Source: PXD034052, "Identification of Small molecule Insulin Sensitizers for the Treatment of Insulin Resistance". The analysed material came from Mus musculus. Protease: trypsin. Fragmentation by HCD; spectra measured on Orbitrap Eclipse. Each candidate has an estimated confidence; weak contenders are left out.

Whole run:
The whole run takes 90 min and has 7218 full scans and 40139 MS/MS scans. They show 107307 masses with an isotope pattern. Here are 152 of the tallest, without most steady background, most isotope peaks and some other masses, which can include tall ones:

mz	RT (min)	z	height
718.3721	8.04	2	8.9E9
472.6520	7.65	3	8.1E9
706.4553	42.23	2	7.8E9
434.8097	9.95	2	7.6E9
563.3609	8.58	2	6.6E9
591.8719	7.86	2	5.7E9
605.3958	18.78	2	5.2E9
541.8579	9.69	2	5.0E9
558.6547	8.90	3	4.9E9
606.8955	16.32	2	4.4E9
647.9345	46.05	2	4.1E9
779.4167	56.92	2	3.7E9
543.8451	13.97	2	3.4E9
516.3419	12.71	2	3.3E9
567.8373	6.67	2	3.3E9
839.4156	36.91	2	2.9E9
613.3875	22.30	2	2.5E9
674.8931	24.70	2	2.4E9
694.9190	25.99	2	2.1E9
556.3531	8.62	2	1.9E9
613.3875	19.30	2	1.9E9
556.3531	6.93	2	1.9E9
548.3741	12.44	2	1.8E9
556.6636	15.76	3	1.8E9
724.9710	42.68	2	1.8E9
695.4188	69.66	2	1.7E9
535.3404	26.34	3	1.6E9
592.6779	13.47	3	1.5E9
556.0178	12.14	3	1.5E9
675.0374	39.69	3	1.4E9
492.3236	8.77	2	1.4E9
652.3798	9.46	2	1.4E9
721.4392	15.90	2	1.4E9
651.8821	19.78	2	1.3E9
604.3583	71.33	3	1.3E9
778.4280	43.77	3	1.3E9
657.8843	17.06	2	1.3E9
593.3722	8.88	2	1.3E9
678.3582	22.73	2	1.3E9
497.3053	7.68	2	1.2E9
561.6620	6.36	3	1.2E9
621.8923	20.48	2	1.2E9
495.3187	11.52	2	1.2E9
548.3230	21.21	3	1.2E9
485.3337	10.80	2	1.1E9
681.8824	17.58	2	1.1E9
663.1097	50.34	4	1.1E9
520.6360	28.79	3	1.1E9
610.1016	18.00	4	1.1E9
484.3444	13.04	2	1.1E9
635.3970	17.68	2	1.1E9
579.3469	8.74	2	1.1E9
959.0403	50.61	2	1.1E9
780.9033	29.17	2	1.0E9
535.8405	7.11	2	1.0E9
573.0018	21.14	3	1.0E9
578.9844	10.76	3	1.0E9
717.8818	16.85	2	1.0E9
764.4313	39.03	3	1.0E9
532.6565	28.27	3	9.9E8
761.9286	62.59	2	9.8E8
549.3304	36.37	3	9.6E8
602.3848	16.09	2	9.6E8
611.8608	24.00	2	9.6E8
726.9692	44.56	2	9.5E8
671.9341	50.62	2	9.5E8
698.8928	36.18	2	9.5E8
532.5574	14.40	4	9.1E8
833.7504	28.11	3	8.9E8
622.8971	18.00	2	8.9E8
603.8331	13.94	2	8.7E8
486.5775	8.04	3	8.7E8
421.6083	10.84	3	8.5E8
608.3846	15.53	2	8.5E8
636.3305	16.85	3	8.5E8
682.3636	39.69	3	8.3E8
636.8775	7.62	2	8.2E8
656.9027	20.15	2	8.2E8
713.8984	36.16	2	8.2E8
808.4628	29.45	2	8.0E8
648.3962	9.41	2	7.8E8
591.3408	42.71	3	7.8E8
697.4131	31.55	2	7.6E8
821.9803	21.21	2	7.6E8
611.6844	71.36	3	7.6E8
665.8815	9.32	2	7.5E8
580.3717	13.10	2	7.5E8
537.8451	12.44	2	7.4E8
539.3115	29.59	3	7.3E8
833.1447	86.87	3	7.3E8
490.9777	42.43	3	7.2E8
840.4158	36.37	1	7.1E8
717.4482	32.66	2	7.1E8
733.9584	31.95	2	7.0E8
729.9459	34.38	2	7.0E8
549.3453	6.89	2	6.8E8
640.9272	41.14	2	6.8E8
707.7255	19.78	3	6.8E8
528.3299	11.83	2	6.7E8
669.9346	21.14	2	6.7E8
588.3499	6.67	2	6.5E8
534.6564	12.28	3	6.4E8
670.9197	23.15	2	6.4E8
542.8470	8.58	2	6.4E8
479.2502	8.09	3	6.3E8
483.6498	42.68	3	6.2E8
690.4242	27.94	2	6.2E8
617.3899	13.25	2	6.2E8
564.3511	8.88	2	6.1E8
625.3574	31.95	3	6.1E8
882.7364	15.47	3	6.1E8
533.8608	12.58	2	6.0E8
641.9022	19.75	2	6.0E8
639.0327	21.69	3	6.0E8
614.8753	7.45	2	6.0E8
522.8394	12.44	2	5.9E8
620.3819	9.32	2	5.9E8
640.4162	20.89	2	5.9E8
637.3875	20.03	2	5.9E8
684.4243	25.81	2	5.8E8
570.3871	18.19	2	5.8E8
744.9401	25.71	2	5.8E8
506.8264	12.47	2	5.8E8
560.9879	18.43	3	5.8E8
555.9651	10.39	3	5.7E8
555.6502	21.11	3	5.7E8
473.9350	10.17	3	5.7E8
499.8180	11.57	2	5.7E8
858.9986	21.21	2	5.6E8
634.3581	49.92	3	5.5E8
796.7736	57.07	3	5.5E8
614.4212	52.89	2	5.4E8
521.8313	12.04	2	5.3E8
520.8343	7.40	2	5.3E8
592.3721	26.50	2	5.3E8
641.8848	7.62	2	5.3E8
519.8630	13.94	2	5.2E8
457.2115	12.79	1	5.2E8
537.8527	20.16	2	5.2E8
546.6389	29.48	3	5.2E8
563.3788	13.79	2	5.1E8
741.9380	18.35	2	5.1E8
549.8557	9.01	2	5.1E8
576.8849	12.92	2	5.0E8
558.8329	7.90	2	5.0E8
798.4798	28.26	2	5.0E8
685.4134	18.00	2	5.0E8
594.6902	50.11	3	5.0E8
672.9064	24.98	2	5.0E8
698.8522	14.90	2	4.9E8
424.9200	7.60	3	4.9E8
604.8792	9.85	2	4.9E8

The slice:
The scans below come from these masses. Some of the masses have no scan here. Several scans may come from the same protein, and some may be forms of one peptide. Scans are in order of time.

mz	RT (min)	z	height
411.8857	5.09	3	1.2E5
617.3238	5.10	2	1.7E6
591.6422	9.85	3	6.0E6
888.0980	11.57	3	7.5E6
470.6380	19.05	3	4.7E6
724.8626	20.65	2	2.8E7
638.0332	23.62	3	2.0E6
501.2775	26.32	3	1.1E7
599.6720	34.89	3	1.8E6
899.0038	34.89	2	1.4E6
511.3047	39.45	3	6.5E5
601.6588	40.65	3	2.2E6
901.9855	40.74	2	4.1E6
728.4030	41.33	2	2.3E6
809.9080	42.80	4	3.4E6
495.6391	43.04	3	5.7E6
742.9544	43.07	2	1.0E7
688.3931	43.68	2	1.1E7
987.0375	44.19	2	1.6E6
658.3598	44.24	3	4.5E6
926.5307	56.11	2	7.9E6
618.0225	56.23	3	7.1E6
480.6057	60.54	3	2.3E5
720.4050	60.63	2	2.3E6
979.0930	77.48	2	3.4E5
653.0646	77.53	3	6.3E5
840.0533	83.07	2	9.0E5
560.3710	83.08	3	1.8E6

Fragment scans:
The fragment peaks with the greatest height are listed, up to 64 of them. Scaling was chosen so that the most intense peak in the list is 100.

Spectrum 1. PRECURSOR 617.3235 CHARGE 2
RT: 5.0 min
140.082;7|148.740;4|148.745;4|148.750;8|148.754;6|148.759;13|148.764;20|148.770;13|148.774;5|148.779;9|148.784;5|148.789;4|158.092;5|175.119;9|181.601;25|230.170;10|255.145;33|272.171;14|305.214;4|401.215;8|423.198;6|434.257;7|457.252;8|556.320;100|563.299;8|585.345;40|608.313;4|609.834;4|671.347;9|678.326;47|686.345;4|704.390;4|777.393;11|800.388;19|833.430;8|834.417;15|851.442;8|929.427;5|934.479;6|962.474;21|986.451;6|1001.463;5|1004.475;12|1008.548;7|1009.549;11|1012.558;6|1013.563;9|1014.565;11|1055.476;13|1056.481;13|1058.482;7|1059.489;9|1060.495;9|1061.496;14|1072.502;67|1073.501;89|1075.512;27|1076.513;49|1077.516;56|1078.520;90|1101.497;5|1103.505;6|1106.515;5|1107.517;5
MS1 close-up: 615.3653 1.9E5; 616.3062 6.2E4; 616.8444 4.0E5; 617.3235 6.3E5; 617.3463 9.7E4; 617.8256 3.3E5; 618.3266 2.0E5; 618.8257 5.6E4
Peak annotations: 175.119 [y1 +R], 272.171 [y2 +P], 457.252 [y4 +GQ], 556.320 [y5 +V], 671.347 [y6 +D], 800.388 [y7 +E], 434.257 [b1 +[+304.2071]-E], 563.299 [b2 +E], 678.326 [b3 +D], 777.393 [b4 +V], 834.417 [b5 +G], 962.474 [b6 +Q], 158.092 [y1-NH3], 255.145 [y2-NH3], 934.479 [a6], 608.313 [p-H2O++], 305.214 [intact tag]
Possible peptides:
* [+304.2071]-EEDVGQPR: 99%

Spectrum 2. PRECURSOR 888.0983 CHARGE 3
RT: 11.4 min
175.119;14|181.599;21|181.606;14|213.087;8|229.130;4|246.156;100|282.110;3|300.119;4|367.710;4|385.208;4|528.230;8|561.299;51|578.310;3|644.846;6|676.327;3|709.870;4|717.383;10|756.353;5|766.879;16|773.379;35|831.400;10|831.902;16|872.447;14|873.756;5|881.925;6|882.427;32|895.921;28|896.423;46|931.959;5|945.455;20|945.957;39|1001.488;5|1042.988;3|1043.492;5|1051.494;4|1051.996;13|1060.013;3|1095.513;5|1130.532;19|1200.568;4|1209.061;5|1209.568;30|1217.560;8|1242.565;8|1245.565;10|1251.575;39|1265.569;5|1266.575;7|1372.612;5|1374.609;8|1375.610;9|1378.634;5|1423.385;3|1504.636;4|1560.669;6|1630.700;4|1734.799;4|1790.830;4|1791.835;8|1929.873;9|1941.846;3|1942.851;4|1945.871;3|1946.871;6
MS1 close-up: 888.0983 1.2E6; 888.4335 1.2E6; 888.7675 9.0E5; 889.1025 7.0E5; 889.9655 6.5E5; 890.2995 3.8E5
Peak annotations: 175.119 [y1 +R], 246.156 [y2 +A], 561.299 [y5 +SID], 676.327 [y6 +D], 773.379 [y7 +P], 872.447 [y8 +V], 1001.488 [y9 +E], 1130.532 [y10 +E], 1245.565 [y11 +D], 1374.609 [y12 +E], 1560.669 [y14 +GE], 1042.988 [y19++], 578.310 [b3 +[+304.2071]-SGE], 367.710 [b4++ +R], 644.846 [b10++], 766.879 [b12++ +ED], 831.400 [b13++ +E], 1790.830 [b14 +E], 895.921 [b14++], 945.455 [b15++ +V], 1051.494 [b17++ +PD], 1209.061 [b20++ +SID], 229.130 [y2-NH3], 756.353 [y7-NH3], 717.383 [b4-NH3], 882.427 [p-NH3+++], 213.087 [internal PD], 282.110 [internal PDS-H2O], 300.119 [internal PDS], 528.230 [internal PDSID], 831.902 [b13++ isotope], 896.423 [b14++ isotope], 945.957 [b15++ isotope], 1043.492 [y19++ isotope], 1375.610 [y12 isotope], 1791.835 [b14 isotope]
Possible peptides:
* [+304.2071]-SGERPVTAGEEDEEVPDSIDAR: 99%

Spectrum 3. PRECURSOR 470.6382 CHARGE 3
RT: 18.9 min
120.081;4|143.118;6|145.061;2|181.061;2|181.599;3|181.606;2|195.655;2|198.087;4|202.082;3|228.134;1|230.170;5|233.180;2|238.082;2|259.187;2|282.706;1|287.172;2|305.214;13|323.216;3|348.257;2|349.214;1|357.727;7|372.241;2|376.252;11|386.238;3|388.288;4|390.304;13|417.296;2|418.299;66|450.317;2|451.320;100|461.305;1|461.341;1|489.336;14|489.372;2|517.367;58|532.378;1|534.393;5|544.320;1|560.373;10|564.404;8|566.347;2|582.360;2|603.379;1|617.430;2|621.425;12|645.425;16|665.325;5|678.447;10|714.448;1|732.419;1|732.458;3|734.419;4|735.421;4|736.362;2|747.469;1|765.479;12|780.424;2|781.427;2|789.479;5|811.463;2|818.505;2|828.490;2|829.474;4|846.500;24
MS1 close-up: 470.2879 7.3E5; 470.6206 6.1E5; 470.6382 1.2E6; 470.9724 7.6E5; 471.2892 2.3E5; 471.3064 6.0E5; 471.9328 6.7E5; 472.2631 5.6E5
Peak annotations: 451.320 [y1 +K[+304.2071]], 564.404 [y2 +I], 282.706 [y2++], 621.425 [y3 +G], 678.447 [y4 +G], 765.479 [y5 +S], 418.299 [b1 +[+304.2071]-I], 517.367 [b2 +V], 645.425 [b3 +Q], 732.458 [b4 +S], 789.479 [b5 +G], 846.500 [b6 +G], 747.469 [y5-H2O], 714.448 [b4-H2O], 828.490 [b6-H2O], 829.474 [b6-NH3], 390.304 [a1], 489.372 [a2], 617.430 [a3], 818.505 [a6], 145.061 [internal SG], 202.082 [internal SGG], 228.134 [internal VQ], 305.214 [intact tag]
Possible peptides:
* [+304.2071]-IVQSGGIK[+304.2071]: 99%

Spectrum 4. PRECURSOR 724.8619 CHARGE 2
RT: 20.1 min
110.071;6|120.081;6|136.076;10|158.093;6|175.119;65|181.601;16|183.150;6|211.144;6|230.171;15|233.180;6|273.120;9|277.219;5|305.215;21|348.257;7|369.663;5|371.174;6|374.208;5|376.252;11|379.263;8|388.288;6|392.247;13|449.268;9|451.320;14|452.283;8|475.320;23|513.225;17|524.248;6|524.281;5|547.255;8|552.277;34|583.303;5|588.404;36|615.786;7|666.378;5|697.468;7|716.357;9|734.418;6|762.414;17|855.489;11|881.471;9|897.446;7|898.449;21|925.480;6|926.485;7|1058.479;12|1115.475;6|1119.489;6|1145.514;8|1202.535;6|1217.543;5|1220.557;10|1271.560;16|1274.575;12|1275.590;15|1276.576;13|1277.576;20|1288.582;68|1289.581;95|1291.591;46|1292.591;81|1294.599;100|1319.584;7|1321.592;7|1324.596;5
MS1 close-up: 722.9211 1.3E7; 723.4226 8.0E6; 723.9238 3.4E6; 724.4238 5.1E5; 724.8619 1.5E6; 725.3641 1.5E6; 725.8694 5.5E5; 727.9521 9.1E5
Peak annotations: 175.119 [y1 +R], 524.248 [y4 +SFD], 897.446 [y7 +PLY], 392.247 [b1 +[+304.2071]-S], 552.277 [b2 +C[+57.0215]], 762.414 [b4 +PL], 925.480 [b5 +Y], 158.093 [y1-NH3], 273.120 [y2-NH3], 524.281 [a2], 734.418 [a4], 120.081 [imm(F)], 136.076 [imm(Y)], 305.215 [intact tag], 926.485 [b5 isotope]
Possible peptides:
* [+304.2071]-SC[+57.0215]PLYSFDR: 99%

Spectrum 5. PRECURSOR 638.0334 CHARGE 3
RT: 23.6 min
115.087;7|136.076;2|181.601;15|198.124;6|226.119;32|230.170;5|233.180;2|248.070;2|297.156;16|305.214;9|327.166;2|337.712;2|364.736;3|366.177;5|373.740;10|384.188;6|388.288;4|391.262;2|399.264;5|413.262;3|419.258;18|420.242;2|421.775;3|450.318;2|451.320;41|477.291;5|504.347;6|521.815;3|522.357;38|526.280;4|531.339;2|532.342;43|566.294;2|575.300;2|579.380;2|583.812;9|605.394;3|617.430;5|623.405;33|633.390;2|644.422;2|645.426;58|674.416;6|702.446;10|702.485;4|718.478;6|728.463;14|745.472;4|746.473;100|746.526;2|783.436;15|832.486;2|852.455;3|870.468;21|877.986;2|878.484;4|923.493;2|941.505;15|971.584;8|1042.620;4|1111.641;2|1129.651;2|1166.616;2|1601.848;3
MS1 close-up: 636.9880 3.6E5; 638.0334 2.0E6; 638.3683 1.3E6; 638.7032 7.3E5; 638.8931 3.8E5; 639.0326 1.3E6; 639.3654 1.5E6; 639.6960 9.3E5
Peak annotations: 451.320 [y1 +K[+304.2071]], 522.357 [y2 +A], 623.405 [y3 +T], 783.436 [y4 +C[+57.0215]], 870.468 [y5 +S], 941.505 [y6 +A], 1166.616 [y8 +PQ], 583.812 [y8++], 419.258 [b1 +[+304.2071]-N], 532.342 [b2 +L], 645.426 [b3 +L], 746.473 [b4 +T], 971.584 [b6 +PQ], 1042.620 [b7 +A], 1129.651 [b8 +S], 605.394 [y3-H2O], 852.455 [y5-H2O], 923.493 [y6-H2O], 526.280 [y7-H2O++], 575.300 [y8-NH3++], 728.463 [b4-H2O], 1111.641 [b8-H2O], 391.262 [a1], 504.347 [a2], 617.430 [a3], 718.478 [a4], 198.124 [internal PQ-CO], 226.119 [internal PQ], 248.070 [internal SC[+57.0215]], 297.156 [internal PQA], 327.166 [internal TPQ], 384.188 [internal PQAS], 305.214 [intact tag]
Possible peptides:
* [+304.2071]-NLLTPQASC[+57.0215]TAK[+304.2071]: 99%

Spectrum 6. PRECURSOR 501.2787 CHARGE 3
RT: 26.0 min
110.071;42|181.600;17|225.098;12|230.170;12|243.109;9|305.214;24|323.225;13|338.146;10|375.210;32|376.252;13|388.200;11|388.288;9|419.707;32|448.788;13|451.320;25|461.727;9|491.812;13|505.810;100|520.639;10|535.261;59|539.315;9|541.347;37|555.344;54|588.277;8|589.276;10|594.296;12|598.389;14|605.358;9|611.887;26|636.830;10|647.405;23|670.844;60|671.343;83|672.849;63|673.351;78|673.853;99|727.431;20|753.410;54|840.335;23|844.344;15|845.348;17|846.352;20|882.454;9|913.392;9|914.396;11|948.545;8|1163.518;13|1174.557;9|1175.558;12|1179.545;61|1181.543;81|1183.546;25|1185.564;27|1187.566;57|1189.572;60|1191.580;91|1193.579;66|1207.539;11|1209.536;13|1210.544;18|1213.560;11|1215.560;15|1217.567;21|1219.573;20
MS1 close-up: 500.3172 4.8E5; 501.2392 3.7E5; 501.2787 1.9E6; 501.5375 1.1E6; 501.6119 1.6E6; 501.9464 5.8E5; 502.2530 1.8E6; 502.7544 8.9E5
Peak annotations: 451.320 [y1 +K[+304.2071]], 598.389 [y2 +F], 375.210 [y3++ +E[+21.9819]], 376.252 [b1 +[+304.2071]-A], 539.315 [b2 +Y], 753.410 [b4 +VD], 305.214 [intact tag]
Possible peptides:
* [+304.2071]-AYVDEFK[+304.2071] with a sodium ion in place of a proton (+21.982 Da); the site is not settled: 40%

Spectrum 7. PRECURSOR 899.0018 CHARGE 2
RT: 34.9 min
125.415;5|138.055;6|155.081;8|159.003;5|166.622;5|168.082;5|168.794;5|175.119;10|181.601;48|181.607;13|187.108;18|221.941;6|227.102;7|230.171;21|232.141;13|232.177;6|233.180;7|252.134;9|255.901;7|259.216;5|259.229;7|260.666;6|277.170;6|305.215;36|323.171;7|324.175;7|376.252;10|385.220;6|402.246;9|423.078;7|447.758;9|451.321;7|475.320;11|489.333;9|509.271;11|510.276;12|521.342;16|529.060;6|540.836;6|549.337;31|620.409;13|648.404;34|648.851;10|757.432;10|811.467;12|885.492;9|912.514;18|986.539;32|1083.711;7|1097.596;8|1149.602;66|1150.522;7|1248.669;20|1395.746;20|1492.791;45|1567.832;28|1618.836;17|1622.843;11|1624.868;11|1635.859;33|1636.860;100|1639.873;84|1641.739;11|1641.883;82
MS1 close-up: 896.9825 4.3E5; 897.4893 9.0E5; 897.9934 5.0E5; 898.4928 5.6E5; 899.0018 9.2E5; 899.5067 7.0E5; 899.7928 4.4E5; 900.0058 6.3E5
Peak annotations: 175.119 [y1 +R], 402.246 [y3 +LN], 757.432 [y7], 885.492 [y8 +Q], 986.539 [y9 +T], 1149.602 [y10 +Y], 1248.669 [y11 +V], 549.337 [b2 +[+304.2071]-PF], 648.404 [b3 +V], 811.467 [b4 +Y], 912.514 [b5 +T], 1097.596 [b7 +QG], 385.220 [y3-NH3], 521.342 [a2], 620.409 [a3], 305.215 [intact tag]
Possible peptides:
* [+304.2071]-PFVYTQGQAVLNR: 99%

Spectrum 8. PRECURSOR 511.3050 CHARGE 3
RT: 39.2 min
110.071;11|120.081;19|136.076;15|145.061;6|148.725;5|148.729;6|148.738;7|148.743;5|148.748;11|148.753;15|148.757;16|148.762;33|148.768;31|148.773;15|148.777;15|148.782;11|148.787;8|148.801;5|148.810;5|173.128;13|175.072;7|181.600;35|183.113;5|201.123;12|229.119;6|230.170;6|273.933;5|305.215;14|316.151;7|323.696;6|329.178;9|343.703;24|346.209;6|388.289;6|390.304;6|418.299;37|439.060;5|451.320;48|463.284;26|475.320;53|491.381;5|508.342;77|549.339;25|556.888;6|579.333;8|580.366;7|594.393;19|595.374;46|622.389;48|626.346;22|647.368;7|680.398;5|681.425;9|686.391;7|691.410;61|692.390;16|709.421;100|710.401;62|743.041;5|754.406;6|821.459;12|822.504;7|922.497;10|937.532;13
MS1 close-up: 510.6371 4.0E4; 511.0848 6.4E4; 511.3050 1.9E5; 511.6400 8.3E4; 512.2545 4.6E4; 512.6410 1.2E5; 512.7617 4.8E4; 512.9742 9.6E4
Peak annotations: 451.320 [y1 +K[+304.2071]], 508.342 [y2 +G], 595.374 [y3 +S], 710.401 [y4 +D], 418.299 [b1 +[+304.2071]-L], 475.320 [b2 +G], 622.389 [b3 +F], 709.421 [b4 +S], 822.504 [b5 +I], 937.532 [b6 +D], 692.390 [y4-H2O], 691.410 [b4-H2O], 390.304 [a1], 594.393 [a3], 681.425 [a4], 145.061 [internal SG], 173.128 [internal SI-CO], 183.113 [internal SI-H2O], 201.123 [internal SI], 229.119 [internal ID], 316.151 [internal SID], 120.081 [imm(F)], 305.215 [intact tag]
Possible peptides:
* [+304.2071]-LGFSIDSGK[+304.2071]: 85%
* [+304.2071]-LGFSLDSGK[+304.2071]: 15%
The I/L forms fit the peaks equally well.

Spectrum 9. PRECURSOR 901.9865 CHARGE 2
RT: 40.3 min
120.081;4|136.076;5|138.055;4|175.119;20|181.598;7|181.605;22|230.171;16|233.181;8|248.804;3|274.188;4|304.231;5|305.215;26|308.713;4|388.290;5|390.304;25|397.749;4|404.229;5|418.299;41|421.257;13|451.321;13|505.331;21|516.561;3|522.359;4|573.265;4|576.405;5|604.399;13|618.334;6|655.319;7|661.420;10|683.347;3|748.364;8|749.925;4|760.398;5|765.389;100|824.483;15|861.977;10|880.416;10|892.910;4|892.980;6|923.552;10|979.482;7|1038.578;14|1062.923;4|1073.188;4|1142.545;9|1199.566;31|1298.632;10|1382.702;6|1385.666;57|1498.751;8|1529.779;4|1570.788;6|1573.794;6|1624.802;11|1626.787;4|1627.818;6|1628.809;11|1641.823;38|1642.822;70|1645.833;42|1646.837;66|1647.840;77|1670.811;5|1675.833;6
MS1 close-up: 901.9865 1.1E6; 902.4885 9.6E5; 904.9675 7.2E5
Peak annotations: 175.119 [y1 +R], 274.188 [y2 +V], 421.257 [y3 +F], 765.389 [y6 +NTE], 880.416 [y7 +D], 979.482 [y8 +V], 1142.545 [y9 +Y], 1199.566 [y10 +G], 1298.632 [y11 +V], 1385.666 [y12 +S], 418.299 [b1 +[+304.2071]-I], 505.331 [b2 +S], 604.399 [b3 +V], 661.420 [b4 +G], 824.483 [b5 +Y], 923.552 [b6 +V], 1038.578 [b7 +D], 1382.702 [b10 +NTE], 1529.779 [b11 +F], 404.229 [y3-NH3], 748.364 [y6-NH3], 390.304 [a1], 576.405 [a3], 892.980 [p-H2O++], 120.081 [imm(F)], 136.076 [imm(Y)], 305.215 [intact tag]
Possible peptides:
* [+304.2071]-ISVGYVDNTEFVR: 99%

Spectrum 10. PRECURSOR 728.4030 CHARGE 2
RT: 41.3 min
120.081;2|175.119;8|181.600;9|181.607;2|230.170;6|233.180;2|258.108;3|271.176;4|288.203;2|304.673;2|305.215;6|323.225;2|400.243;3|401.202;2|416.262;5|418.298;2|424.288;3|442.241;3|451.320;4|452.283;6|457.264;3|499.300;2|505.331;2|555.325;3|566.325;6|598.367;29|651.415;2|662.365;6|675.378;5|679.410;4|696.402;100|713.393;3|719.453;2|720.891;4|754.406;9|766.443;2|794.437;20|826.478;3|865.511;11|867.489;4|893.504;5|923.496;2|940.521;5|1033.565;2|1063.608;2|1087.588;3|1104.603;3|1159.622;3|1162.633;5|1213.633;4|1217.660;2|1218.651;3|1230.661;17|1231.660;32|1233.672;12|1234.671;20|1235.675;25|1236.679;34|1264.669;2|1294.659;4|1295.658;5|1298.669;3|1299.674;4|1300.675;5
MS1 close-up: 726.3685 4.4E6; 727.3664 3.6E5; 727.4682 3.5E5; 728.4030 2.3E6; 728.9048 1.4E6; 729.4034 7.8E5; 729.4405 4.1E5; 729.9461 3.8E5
Peak annotations: 175.119 [y1 +R], 288.203 [y2 +I], 416.262 [y4 +GA], 662.365 [y6 +VM[+15.9949]], 452.283 [b1 +[+304.2071]-F], 566.325 [b2 +N], 679.410 [b3 +L], 794.437 [b4 +D], 893.504 [b5 +V], 271.176 [y2-NH3], 499.300 [y5-CH4SO], 598.367 [y6-CH4SO], 713.393 [y7-CH4SO], 826.478 [y8-CH4SO], 940.521 [y9-CH4SO], 1033.565 [b7-CH4SO], 1104.603 [b8-CH4SO], 424.288 [a1], 651.415 [a3], 766.443 [a4], 865.511 [a5], 696.402 [p-CH4SO++], 120.081 [imm(F)], 305.215 [intact tag]
Possible peptides:
* [+304.2071]-FNLDVM[+15.9949]GAIR: 90%

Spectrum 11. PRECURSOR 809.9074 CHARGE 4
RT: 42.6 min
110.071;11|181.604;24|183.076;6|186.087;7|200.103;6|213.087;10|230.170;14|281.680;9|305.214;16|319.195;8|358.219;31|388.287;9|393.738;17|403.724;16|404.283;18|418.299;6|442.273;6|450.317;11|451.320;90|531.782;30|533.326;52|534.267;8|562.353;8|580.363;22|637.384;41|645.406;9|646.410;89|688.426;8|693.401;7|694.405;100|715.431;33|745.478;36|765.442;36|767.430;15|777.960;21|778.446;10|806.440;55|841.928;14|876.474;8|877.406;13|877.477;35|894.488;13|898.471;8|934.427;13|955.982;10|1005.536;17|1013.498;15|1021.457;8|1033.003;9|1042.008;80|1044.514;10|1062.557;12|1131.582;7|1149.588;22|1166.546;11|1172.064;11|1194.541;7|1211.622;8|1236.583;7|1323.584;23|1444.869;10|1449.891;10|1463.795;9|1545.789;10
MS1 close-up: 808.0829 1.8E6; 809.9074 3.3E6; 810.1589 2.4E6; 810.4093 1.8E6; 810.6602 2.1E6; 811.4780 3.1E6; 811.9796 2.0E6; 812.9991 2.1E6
Peak annotations: 451.320 [y1 +K[+304.2071]], 580.363 [y2 +E], 637.384 [y3 +G], 319.195 [y3++], 694.405 [y4 +G], 765.442 [y5 +A], 894.488 [y6 +E], 1211.622 [y9 +GPY], 1044.514 [y17++], 404.283 [b1 +[+304.2071]-V], 533.326 [b2 +E], 646.410 [b3 +L], 806.440 [b4 +C[+57.0215]], 877.477 [b5 +A], 1005.536 [b6 +Q], 1062.557 [b7 +G], 1149.588 [b8 +S], 1545.789 [b12], 841.928 [b13++ +H], 898.471 [b14++ +L], 955.982 [b15++ +D], 1013.498 [b16++ +D], 1042.008 [b17++ +G], 1172.064 [b19++ +PY], 1236.583 [b20++ +E], 562.353 [y2-H2O], 281.680 [y2-H2O++], 876.474 [y6-H2O], 1131.582 [b8-H2O], 1033.003 [b17-H2O++], 778.446 [a4], 186.087 [internal QG], 200.103 [internal AQ], 213.087 [internal PD], 534.267 [internal PDLAH], 110.071 [imm(H)], 305.214 [intact tag]
Possible peptides:
* [+304.2071]-VELC[+57.0215]AQGSPDLAHLDDGPYEAGGEK[+304.2071]: 99%

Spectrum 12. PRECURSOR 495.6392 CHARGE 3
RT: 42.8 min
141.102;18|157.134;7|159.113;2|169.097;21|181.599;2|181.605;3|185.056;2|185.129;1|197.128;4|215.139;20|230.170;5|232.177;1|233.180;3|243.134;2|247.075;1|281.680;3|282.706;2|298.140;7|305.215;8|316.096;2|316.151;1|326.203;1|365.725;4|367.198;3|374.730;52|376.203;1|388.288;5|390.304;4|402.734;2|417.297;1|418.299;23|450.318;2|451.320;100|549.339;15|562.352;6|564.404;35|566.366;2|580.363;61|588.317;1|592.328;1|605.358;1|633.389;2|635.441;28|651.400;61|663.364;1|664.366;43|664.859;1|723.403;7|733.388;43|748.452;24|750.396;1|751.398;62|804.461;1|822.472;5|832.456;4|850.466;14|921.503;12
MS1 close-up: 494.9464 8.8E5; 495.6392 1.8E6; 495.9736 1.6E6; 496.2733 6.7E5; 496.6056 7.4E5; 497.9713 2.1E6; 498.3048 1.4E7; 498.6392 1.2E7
Peak annotations: 451.320 [y1 +K[+304.2071]], 564.404 [y2 +L], 282.706 [y2++], 635.441 [y3 +A], 418.299 [b1 +[+304.2071]-L], 549.339 [b2 +M], 664.366 [b3 +D], 751.398 [b4 +S], 850.466 [b5 +V], 921.503 [b6 +A], 733.388 [b4-H2O], 832.456 [b5-H2O], 390.304 [a1], 723.403 [a4], 822.472 [a5], 157.134 [internal AL-CO], 185.129 [internal AL], 247.075 [internal MD], 305.215 [intact tag]
Possible peptides:
* [+304.2071]-LMDSVALK[+304.2071]: 99%

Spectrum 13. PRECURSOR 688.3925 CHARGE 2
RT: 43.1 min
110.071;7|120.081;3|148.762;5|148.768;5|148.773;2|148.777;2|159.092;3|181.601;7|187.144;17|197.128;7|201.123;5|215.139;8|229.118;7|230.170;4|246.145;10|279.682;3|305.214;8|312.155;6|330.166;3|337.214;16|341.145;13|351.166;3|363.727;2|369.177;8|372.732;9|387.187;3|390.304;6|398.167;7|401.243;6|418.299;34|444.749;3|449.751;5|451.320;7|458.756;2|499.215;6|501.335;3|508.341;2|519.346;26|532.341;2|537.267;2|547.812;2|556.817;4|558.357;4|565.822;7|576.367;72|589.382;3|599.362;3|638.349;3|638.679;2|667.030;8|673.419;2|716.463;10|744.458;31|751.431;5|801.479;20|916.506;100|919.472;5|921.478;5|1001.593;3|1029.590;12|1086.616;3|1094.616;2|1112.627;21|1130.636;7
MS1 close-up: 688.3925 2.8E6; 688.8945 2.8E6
Peak annotations: 246.145 [y2 +LN], 418.299 [b1 +[+304.2071]-L], 519.346 [b2 +T], 576.367 [b3 +G], 673.419 [b4 +P], 744.458 [b5 +A], 801.479 [b6 +G], 916.506 [b7 +D], 1029.590 [b8 +L], 1130.636 [b9 +T], 229.118 [y2-NH3], 330.166 [y3-NH3], 501.335 [b2-H2O], 558.357 [b3-H2O], 1112.627 [b9-H2O], 390.304 [a1], 716.463 [a5], 1001.593 [a8], 187.144 [internal LT-CO], 197.128 [internal LT-H2O], 215.139 [internal LT], 341.145 [internal PAGD], 387.187 [internal GDLT], 305.214 [intact tag]
Possible peptides:
* [+304.2071]-LTGPAGDLTLN: 99%

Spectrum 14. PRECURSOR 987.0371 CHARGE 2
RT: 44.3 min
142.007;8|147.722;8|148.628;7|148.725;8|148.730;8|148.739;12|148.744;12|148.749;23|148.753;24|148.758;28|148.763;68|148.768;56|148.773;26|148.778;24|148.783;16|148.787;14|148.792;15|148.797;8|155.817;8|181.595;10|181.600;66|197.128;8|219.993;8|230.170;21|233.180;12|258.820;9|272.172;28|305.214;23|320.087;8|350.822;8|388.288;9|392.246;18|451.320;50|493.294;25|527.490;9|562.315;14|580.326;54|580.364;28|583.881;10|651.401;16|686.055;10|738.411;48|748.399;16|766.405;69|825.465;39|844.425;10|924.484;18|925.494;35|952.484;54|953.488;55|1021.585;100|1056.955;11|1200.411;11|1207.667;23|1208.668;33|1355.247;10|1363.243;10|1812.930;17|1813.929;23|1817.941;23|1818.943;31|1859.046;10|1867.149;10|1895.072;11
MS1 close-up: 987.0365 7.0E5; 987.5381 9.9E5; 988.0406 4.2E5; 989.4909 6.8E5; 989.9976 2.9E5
Peak annotations: 451.320 [y1 +K[+304.2071]], 580.364 [y2 +E], 651.401 [y3 +A], 825.465 [y5 +SS], 1021.585 [y7 +PV], 1207.667 [y8 +W], 392.246 [b1 +[+304.2071]-S], 493.294 [b2 +T], 580.326 [b3 +S], 766.405 [b4 +W], 952.484 [b5 +W], 562.315 [b3-H2O], 748.399 [b4-H2O], 738.411 [a4], 924.484 [a5], 305.214 [intact tag], 953.488 [b5 isotope], 1208.668 [y8 isotope]
Possible peptides:
* [+304.2071]-STSWWPVSSAEK[+304.2071]: 99%

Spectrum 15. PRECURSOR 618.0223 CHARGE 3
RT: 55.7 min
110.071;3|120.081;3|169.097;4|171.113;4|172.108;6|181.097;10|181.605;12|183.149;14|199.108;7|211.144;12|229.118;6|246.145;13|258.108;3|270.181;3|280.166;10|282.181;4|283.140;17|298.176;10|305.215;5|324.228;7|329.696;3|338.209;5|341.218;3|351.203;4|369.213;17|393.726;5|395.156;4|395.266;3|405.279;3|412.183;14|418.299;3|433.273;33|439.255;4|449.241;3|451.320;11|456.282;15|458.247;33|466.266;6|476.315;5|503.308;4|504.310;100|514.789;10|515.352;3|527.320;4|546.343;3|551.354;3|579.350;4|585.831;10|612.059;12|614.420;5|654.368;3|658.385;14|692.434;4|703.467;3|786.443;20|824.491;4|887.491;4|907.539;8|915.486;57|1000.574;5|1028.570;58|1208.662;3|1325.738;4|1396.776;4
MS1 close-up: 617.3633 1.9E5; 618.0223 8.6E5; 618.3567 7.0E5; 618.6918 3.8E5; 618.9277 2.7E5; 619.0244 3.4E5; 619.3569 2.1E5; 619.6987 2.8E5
Peak annotations: 246.145 [y2 +LN], 456.282 [y4 +PI], 527.320 [y5 +A], 824.491 [y8 +PTV], 433.273 [b1 +[+304.2071]-Q], 504.310 [b2 +A], 658.385 [b4 +PG], 786.443 [b5 +Q], 915.486 [b6 +E], 1028.570 [b7 +L], 1325.738 [b10 +PTV], 1396.776 [b11 +A], 229.118 [y2-NH3], 341.218 [y3-H2O], 439.255 [y4-NH3], 1208.662 [b9-H2O], 405.279 [a1], 476.315 [a2], 887.491 [a6], 1000.574 [a7], 169.097 [internal AP], 171.113 [internal VA], 181.097 [internal PT-H2O], 183.149 [internal LP-CO], 199.108 [internal PT], 211.144 [internal LP], 258.108 [internal QE], 280.166 [internal PTV-H2O], 282.181 [internal API], 283.140 [internal PGQ], 298.176 [internal PTV], 324.228 [internal PIL], 369.213 [internal PTVA], 395.266 [internal APIL], 412.183 [internal PGQE], 466.266 [internal PTVAP], 579.350 [internal PTVAPI], 305.215 [intact tag]
Possible peptides:
* [+304.2071]-QAPGQELPTVAPILN: 99%

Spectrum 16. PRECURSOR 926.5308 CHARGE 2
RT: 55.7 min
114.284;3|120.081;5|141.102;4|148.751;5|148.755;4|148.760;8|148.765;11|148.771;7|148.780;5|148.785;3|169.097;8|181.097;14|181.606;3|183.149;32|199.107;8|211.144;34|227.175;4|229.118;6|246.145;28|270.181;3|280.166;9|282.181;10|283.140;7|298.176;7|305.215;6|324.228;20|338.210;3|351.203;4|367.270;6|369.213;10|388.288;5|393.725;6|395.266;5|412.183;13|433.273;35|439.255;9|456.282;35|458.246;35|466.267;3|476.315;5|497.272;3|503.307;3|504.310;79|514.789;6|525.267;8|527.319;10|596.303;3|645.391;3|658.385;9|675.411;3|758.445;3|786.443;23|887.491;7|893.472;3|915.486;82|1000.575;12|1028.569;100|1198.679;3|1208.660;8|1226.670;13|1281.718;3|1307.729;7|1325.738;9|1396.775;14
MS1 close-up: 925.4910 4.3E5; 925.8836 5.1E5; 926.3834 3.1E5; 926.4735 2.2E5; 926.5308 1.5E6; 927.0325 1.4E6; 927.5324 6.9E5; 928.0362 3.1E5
The same neutral mass as scan 15, in a different charge state and at about the same time. Shared peaks include scan 15's b5, b6, b7, b10, b11, y2, y4 and y5.
Peak annotations: 246.145 [y2 +LN], 456.282 [y4 +PI], 527.319 [y5 +A], 433.273 [b1 +[+304.2071]-Q], 504.310 [b2 +A], 658.385 [b4 +PG], 786.443 [b5 +Q], 915.486 [b6 +E], 1028.569 [b7 +L], 1226.670 [b9 +PT], 1325.738 [b10 +V], 1396.775 [b11 +A], 229.118 [y2-NH3], 439.255 [y4-NH3], 1208.660 [b9-H2O], 1307.729 [b10-H2O], 476.315 [a2], 758.445 [a5], 887.491 [a6], 1000.575 [a7], 1198.679 [a9], 141.102 [internal AP-CO], 169.097 [internal AP], 181.097 [internal PT-H2O], 183.149 [internal LP-CO], 199.107 [internal PT], 211.144 [internal LP], 227.175 [internal IL], 280.166 [internal PTV-H2O], 282.181 [internal API], 283.140 [internal PGQ], 298.176 [internal PTV], 324.228 [internal PIL], 369.213 [internal PTVA], 395.266 [internal APIL], 412.183 [internal PGQE], 466.267 [internal PTVAP], 525.267 [internal PGQEL], 305.215 [intact tag]
Possible peptides:
* [+304.2071]-QAPGQELPTVAPILN: 99%

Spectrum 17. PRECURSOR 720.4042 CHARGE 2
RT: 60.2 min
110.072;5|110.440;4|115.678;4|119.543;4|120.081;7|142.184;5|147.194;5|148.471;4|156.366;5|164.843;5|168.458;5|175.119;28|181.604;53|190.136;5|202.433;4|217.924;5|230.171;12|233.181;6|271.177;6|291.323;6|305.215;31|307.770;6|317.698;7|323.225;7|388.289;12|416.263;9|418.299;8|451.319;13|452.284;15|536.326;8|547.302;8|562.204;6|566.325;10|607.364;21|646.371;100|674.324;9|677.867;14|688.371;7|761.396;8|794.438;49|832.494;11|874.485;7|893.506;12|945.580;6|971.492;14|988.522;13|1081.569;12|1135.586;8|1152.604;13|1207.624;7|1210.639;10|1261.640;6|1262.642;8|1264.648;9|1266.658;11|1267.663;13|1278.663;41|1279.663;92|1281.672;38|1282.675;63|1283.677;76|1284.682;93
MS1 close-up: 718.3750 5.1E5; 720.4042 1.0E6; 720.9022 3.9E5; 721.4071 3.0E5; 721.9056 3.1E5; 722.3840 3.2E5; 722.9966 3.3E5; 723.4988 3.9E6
Relative to scan 10, this peptide measures about 16.00 Da lighter. Shared peaks include scan 10's b1, b2, b4, b5, y1 and y4. Shifted by that mass: that scan's y6 to 646.371.
Peak annotations: 175.119 [y1 +R], 416.263 [y4 +GAI], 547.302 [y5 +M], 646.371 [y6 +V], 761.396 [y7 +D], 874.485 [y8 +L], 988.522 [y9 +N], 452.284 [b1 +[+304.2071]-F], 566.325 [b2 +N], 794.438 [b4 +LD], 893.506 [b5 +V], 1081.569 [b7 +MG], 1152.604 [b8 +A], 271.177 [y2-NH3], 971.492 [y9-NH3], 1135.586 [b8-NH3], 120.081 [imm(F)], 305.215 [intact tag]
Possible peptides:
* [+304.2071]-FNLDVMGAIR: 99%

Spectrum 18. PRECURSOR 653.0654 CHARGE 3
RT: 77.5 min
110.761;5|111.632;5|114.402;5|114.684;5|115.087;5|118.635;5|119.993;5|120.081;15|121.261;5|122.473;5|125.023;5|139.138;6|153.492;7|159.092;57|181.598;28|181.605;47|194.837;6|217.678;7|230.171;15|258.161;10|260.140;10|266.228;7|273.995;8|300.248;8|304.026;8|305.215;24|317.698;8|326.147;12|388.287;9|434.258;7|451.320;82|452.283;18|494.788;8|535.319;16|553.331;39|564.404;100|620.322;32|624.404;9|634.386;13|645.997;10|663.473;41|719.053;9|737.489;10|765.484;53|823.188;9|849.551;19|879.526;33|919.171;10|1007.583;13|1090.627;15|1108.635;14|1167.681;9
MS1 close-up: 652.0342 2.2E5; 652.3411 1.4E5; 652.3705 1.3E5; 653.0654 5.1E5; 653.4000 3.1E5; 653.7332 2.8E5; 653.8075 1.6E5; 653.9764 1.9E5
Peak annotations: 451.320 [y1 +K[+304.2071]], 564.404 [y2 +L], 663.473 [y3 +V], 849.551 [y4 +W], 452.283 [b1 +[+304.2071]-F], 553.331 [b2 +T], 765.484 [b4 +VL], 879.526 [b5 +N], 1007.583 [b6 +Q], 1108.635 [b7 +T], 535.319 [b2-H2O], 634.386 [b3-H2O], 1090.627 [b7-H2O], 624.404 [a3], 737.489 [a4], 120.081 [imm(F)], 159.092 [imm(W)], 305.215 [intact tag]
Possible peptides:
* [+304.2071]-FTVLNQTWVLK[+304.2071]: 99%

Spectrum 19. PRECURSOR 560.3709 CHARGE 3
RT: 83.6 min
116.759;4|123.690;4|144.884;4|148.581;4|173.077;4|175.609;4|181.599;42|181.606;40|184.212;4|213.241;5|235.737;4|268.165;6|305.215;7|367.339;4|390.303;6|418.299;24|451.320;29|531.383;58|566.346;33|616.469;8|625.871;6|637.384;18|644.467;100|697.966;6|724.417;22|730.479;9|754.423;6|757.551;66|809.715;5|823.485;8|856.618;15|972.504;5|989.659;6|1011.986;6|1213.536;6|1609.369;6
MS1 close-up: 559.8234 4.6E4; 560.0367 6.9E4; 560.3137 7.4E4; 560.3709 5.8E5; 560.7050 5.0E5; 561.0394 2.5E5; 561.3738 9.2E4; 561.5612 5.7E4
Peak annotations: 451.320 [y1 +K[+304.2071]], 566.346 [y2 +D], 637.384 [y3 +A], 724.417 [y4 +S], 823.485 [y5 +V], 418.299 [b1 +[+304.2071]-I], 531.383 [b2 +L], 644.467 [b3 +I], 757.551 [b4 +L], 856.618 [b5 +V], 390.303 [a1], 616.469 [a3], 305.215 [intact tag]
Possible peptides:
* [+304.2071]-ILILVVSADK[+304.2071]: 99%

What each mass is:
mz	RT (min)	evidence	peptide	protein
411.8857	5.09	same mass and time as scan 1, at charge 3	[+304.2071]-EEDVGQPR	Mvd
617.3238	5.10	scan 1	[+304.2071]-EEDVGQPR	Mvd
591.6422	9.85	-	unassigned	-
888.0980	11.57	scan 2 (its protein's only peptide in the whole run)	[+304.2071]-SGERPVTAGEEDEEVPDSIDAR	Ciao2b (rests on one peptide)
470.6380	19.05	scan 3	[+304.2071]-IVQSGGIK[+304.2071]	Rap1gds1
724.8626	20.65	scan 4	[+304.2071]-SC[+57.0215]PLYSFDR	Itga7
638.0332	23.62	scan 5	[+304.2071]-NLLTPQASC[+57.0215]TAK[+304.2071]	Rap1gds1
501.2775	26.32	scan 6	[+304.2071]-AYVDEFK[+304.2071], carrying a sodium ion in place of a proton (+21.982 Da) at an undetermined site (only a guess)	Rnpep, if the peptide is right
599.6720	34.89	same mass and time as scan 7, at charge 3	[+304.2071]-PFVYTQGQAVLNR	Rnpep
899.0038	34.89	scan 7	[+304.2071]-PFVYTQGQAVLNR	Rnpep
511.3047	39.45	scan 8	[+304.2071]-LGFSIDSGK[+304.2071]	Itga7 (or a close relative)
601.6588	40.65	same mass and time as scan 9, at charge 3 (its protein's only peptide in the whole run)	[+304.2071]-ISVGYVDNTEFVR	H2-D1 (rests on one peptide)
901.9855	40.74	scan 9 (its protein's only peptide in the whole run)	[+304.2071]-ISVGYVDNTEFVR	H2-D1 (rests on one peptide)
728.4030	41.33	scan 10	[+304.2071]-FNLDVM[+15.9949]GAIR	Itga7
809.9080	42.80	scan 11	[+304.2071]-VELC[+57.0215]AQGSPDLAHLDDGPYEAGGEK[+304.2071]	Itga7
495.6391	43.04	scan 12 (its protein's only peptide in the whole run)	[+304.2071]-LMDSVALK[+304.2071]	Czib (rests on one peptide)
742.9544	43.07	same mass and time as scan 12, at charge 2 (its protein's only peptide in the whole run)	[+304.2071]-LMDSVALK[+304.2071]	Czib (rests on one peptide)
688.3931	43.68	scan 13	[+304.2071]-LTGPAGDLTLN	Itga7
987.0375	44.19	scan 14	[+304.2071]-STSWWPVSSAEK[+304.2071]	Itga7
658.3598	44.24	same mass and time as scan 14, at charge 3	[+304.2071]-STSWWPVSSAEK[+304.2071]	Itga7
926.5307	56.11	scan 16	[+304.2071]-QAPGQELPTVAPILN	Itga7
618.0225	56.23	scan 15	[+304.2071]-QAPGQELPTVAPILN	Itga7
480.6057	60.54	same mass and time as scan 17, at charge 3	[+304.2071]-FNLDVMGAIR	Itga7
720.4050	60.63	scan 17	[+304.2071]-FNLDVMGAIR	Itga7
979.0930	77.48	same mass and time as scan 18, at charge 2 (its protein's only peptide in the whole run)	[+304.2071]-FTVLNQTWVLK[+304.2071]	Zftraf1 (rests on one peptide)
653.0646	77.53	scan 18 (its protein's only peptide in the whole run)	[+304.2071]-FTVLNQTWVLK[+304.2071]	Zftraf1 (rests on one peptide)
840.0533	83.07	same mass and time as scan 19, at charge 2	[+304.2071]-ILILVVSADK[+304.2071]	Mvd
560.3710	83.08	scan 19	[+304.2071]-ILILVVSADK[+304.2071]	Mvd

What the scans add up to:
- Scans 1 and 19: 2 peptides of Diphosphomevalonate decarboxylase (Mvd, Q99JF5). These scans cover residues 72-79 and 198-207 of its 401 residues.
- Scans 3 and 5: 2 peptides of Rap1 GTPase-GDP dissociation stimulator 1 (Rap1gds1, E9Q912). These scans cover residues 56-67 and 486-493 of its 607 residues.
- Scans 4, 8, 10, 11, 13, 14, 15, 16 and 17: 7 peptides of Integrin alpha-7 (Itga7, Q61738). These scans cover residues 34-43, 228-252, 294-304, 307-315, 649-663, 975-986 and 1003-1011 of its 1179 residues. 1 of the peptides could also come from a close relative.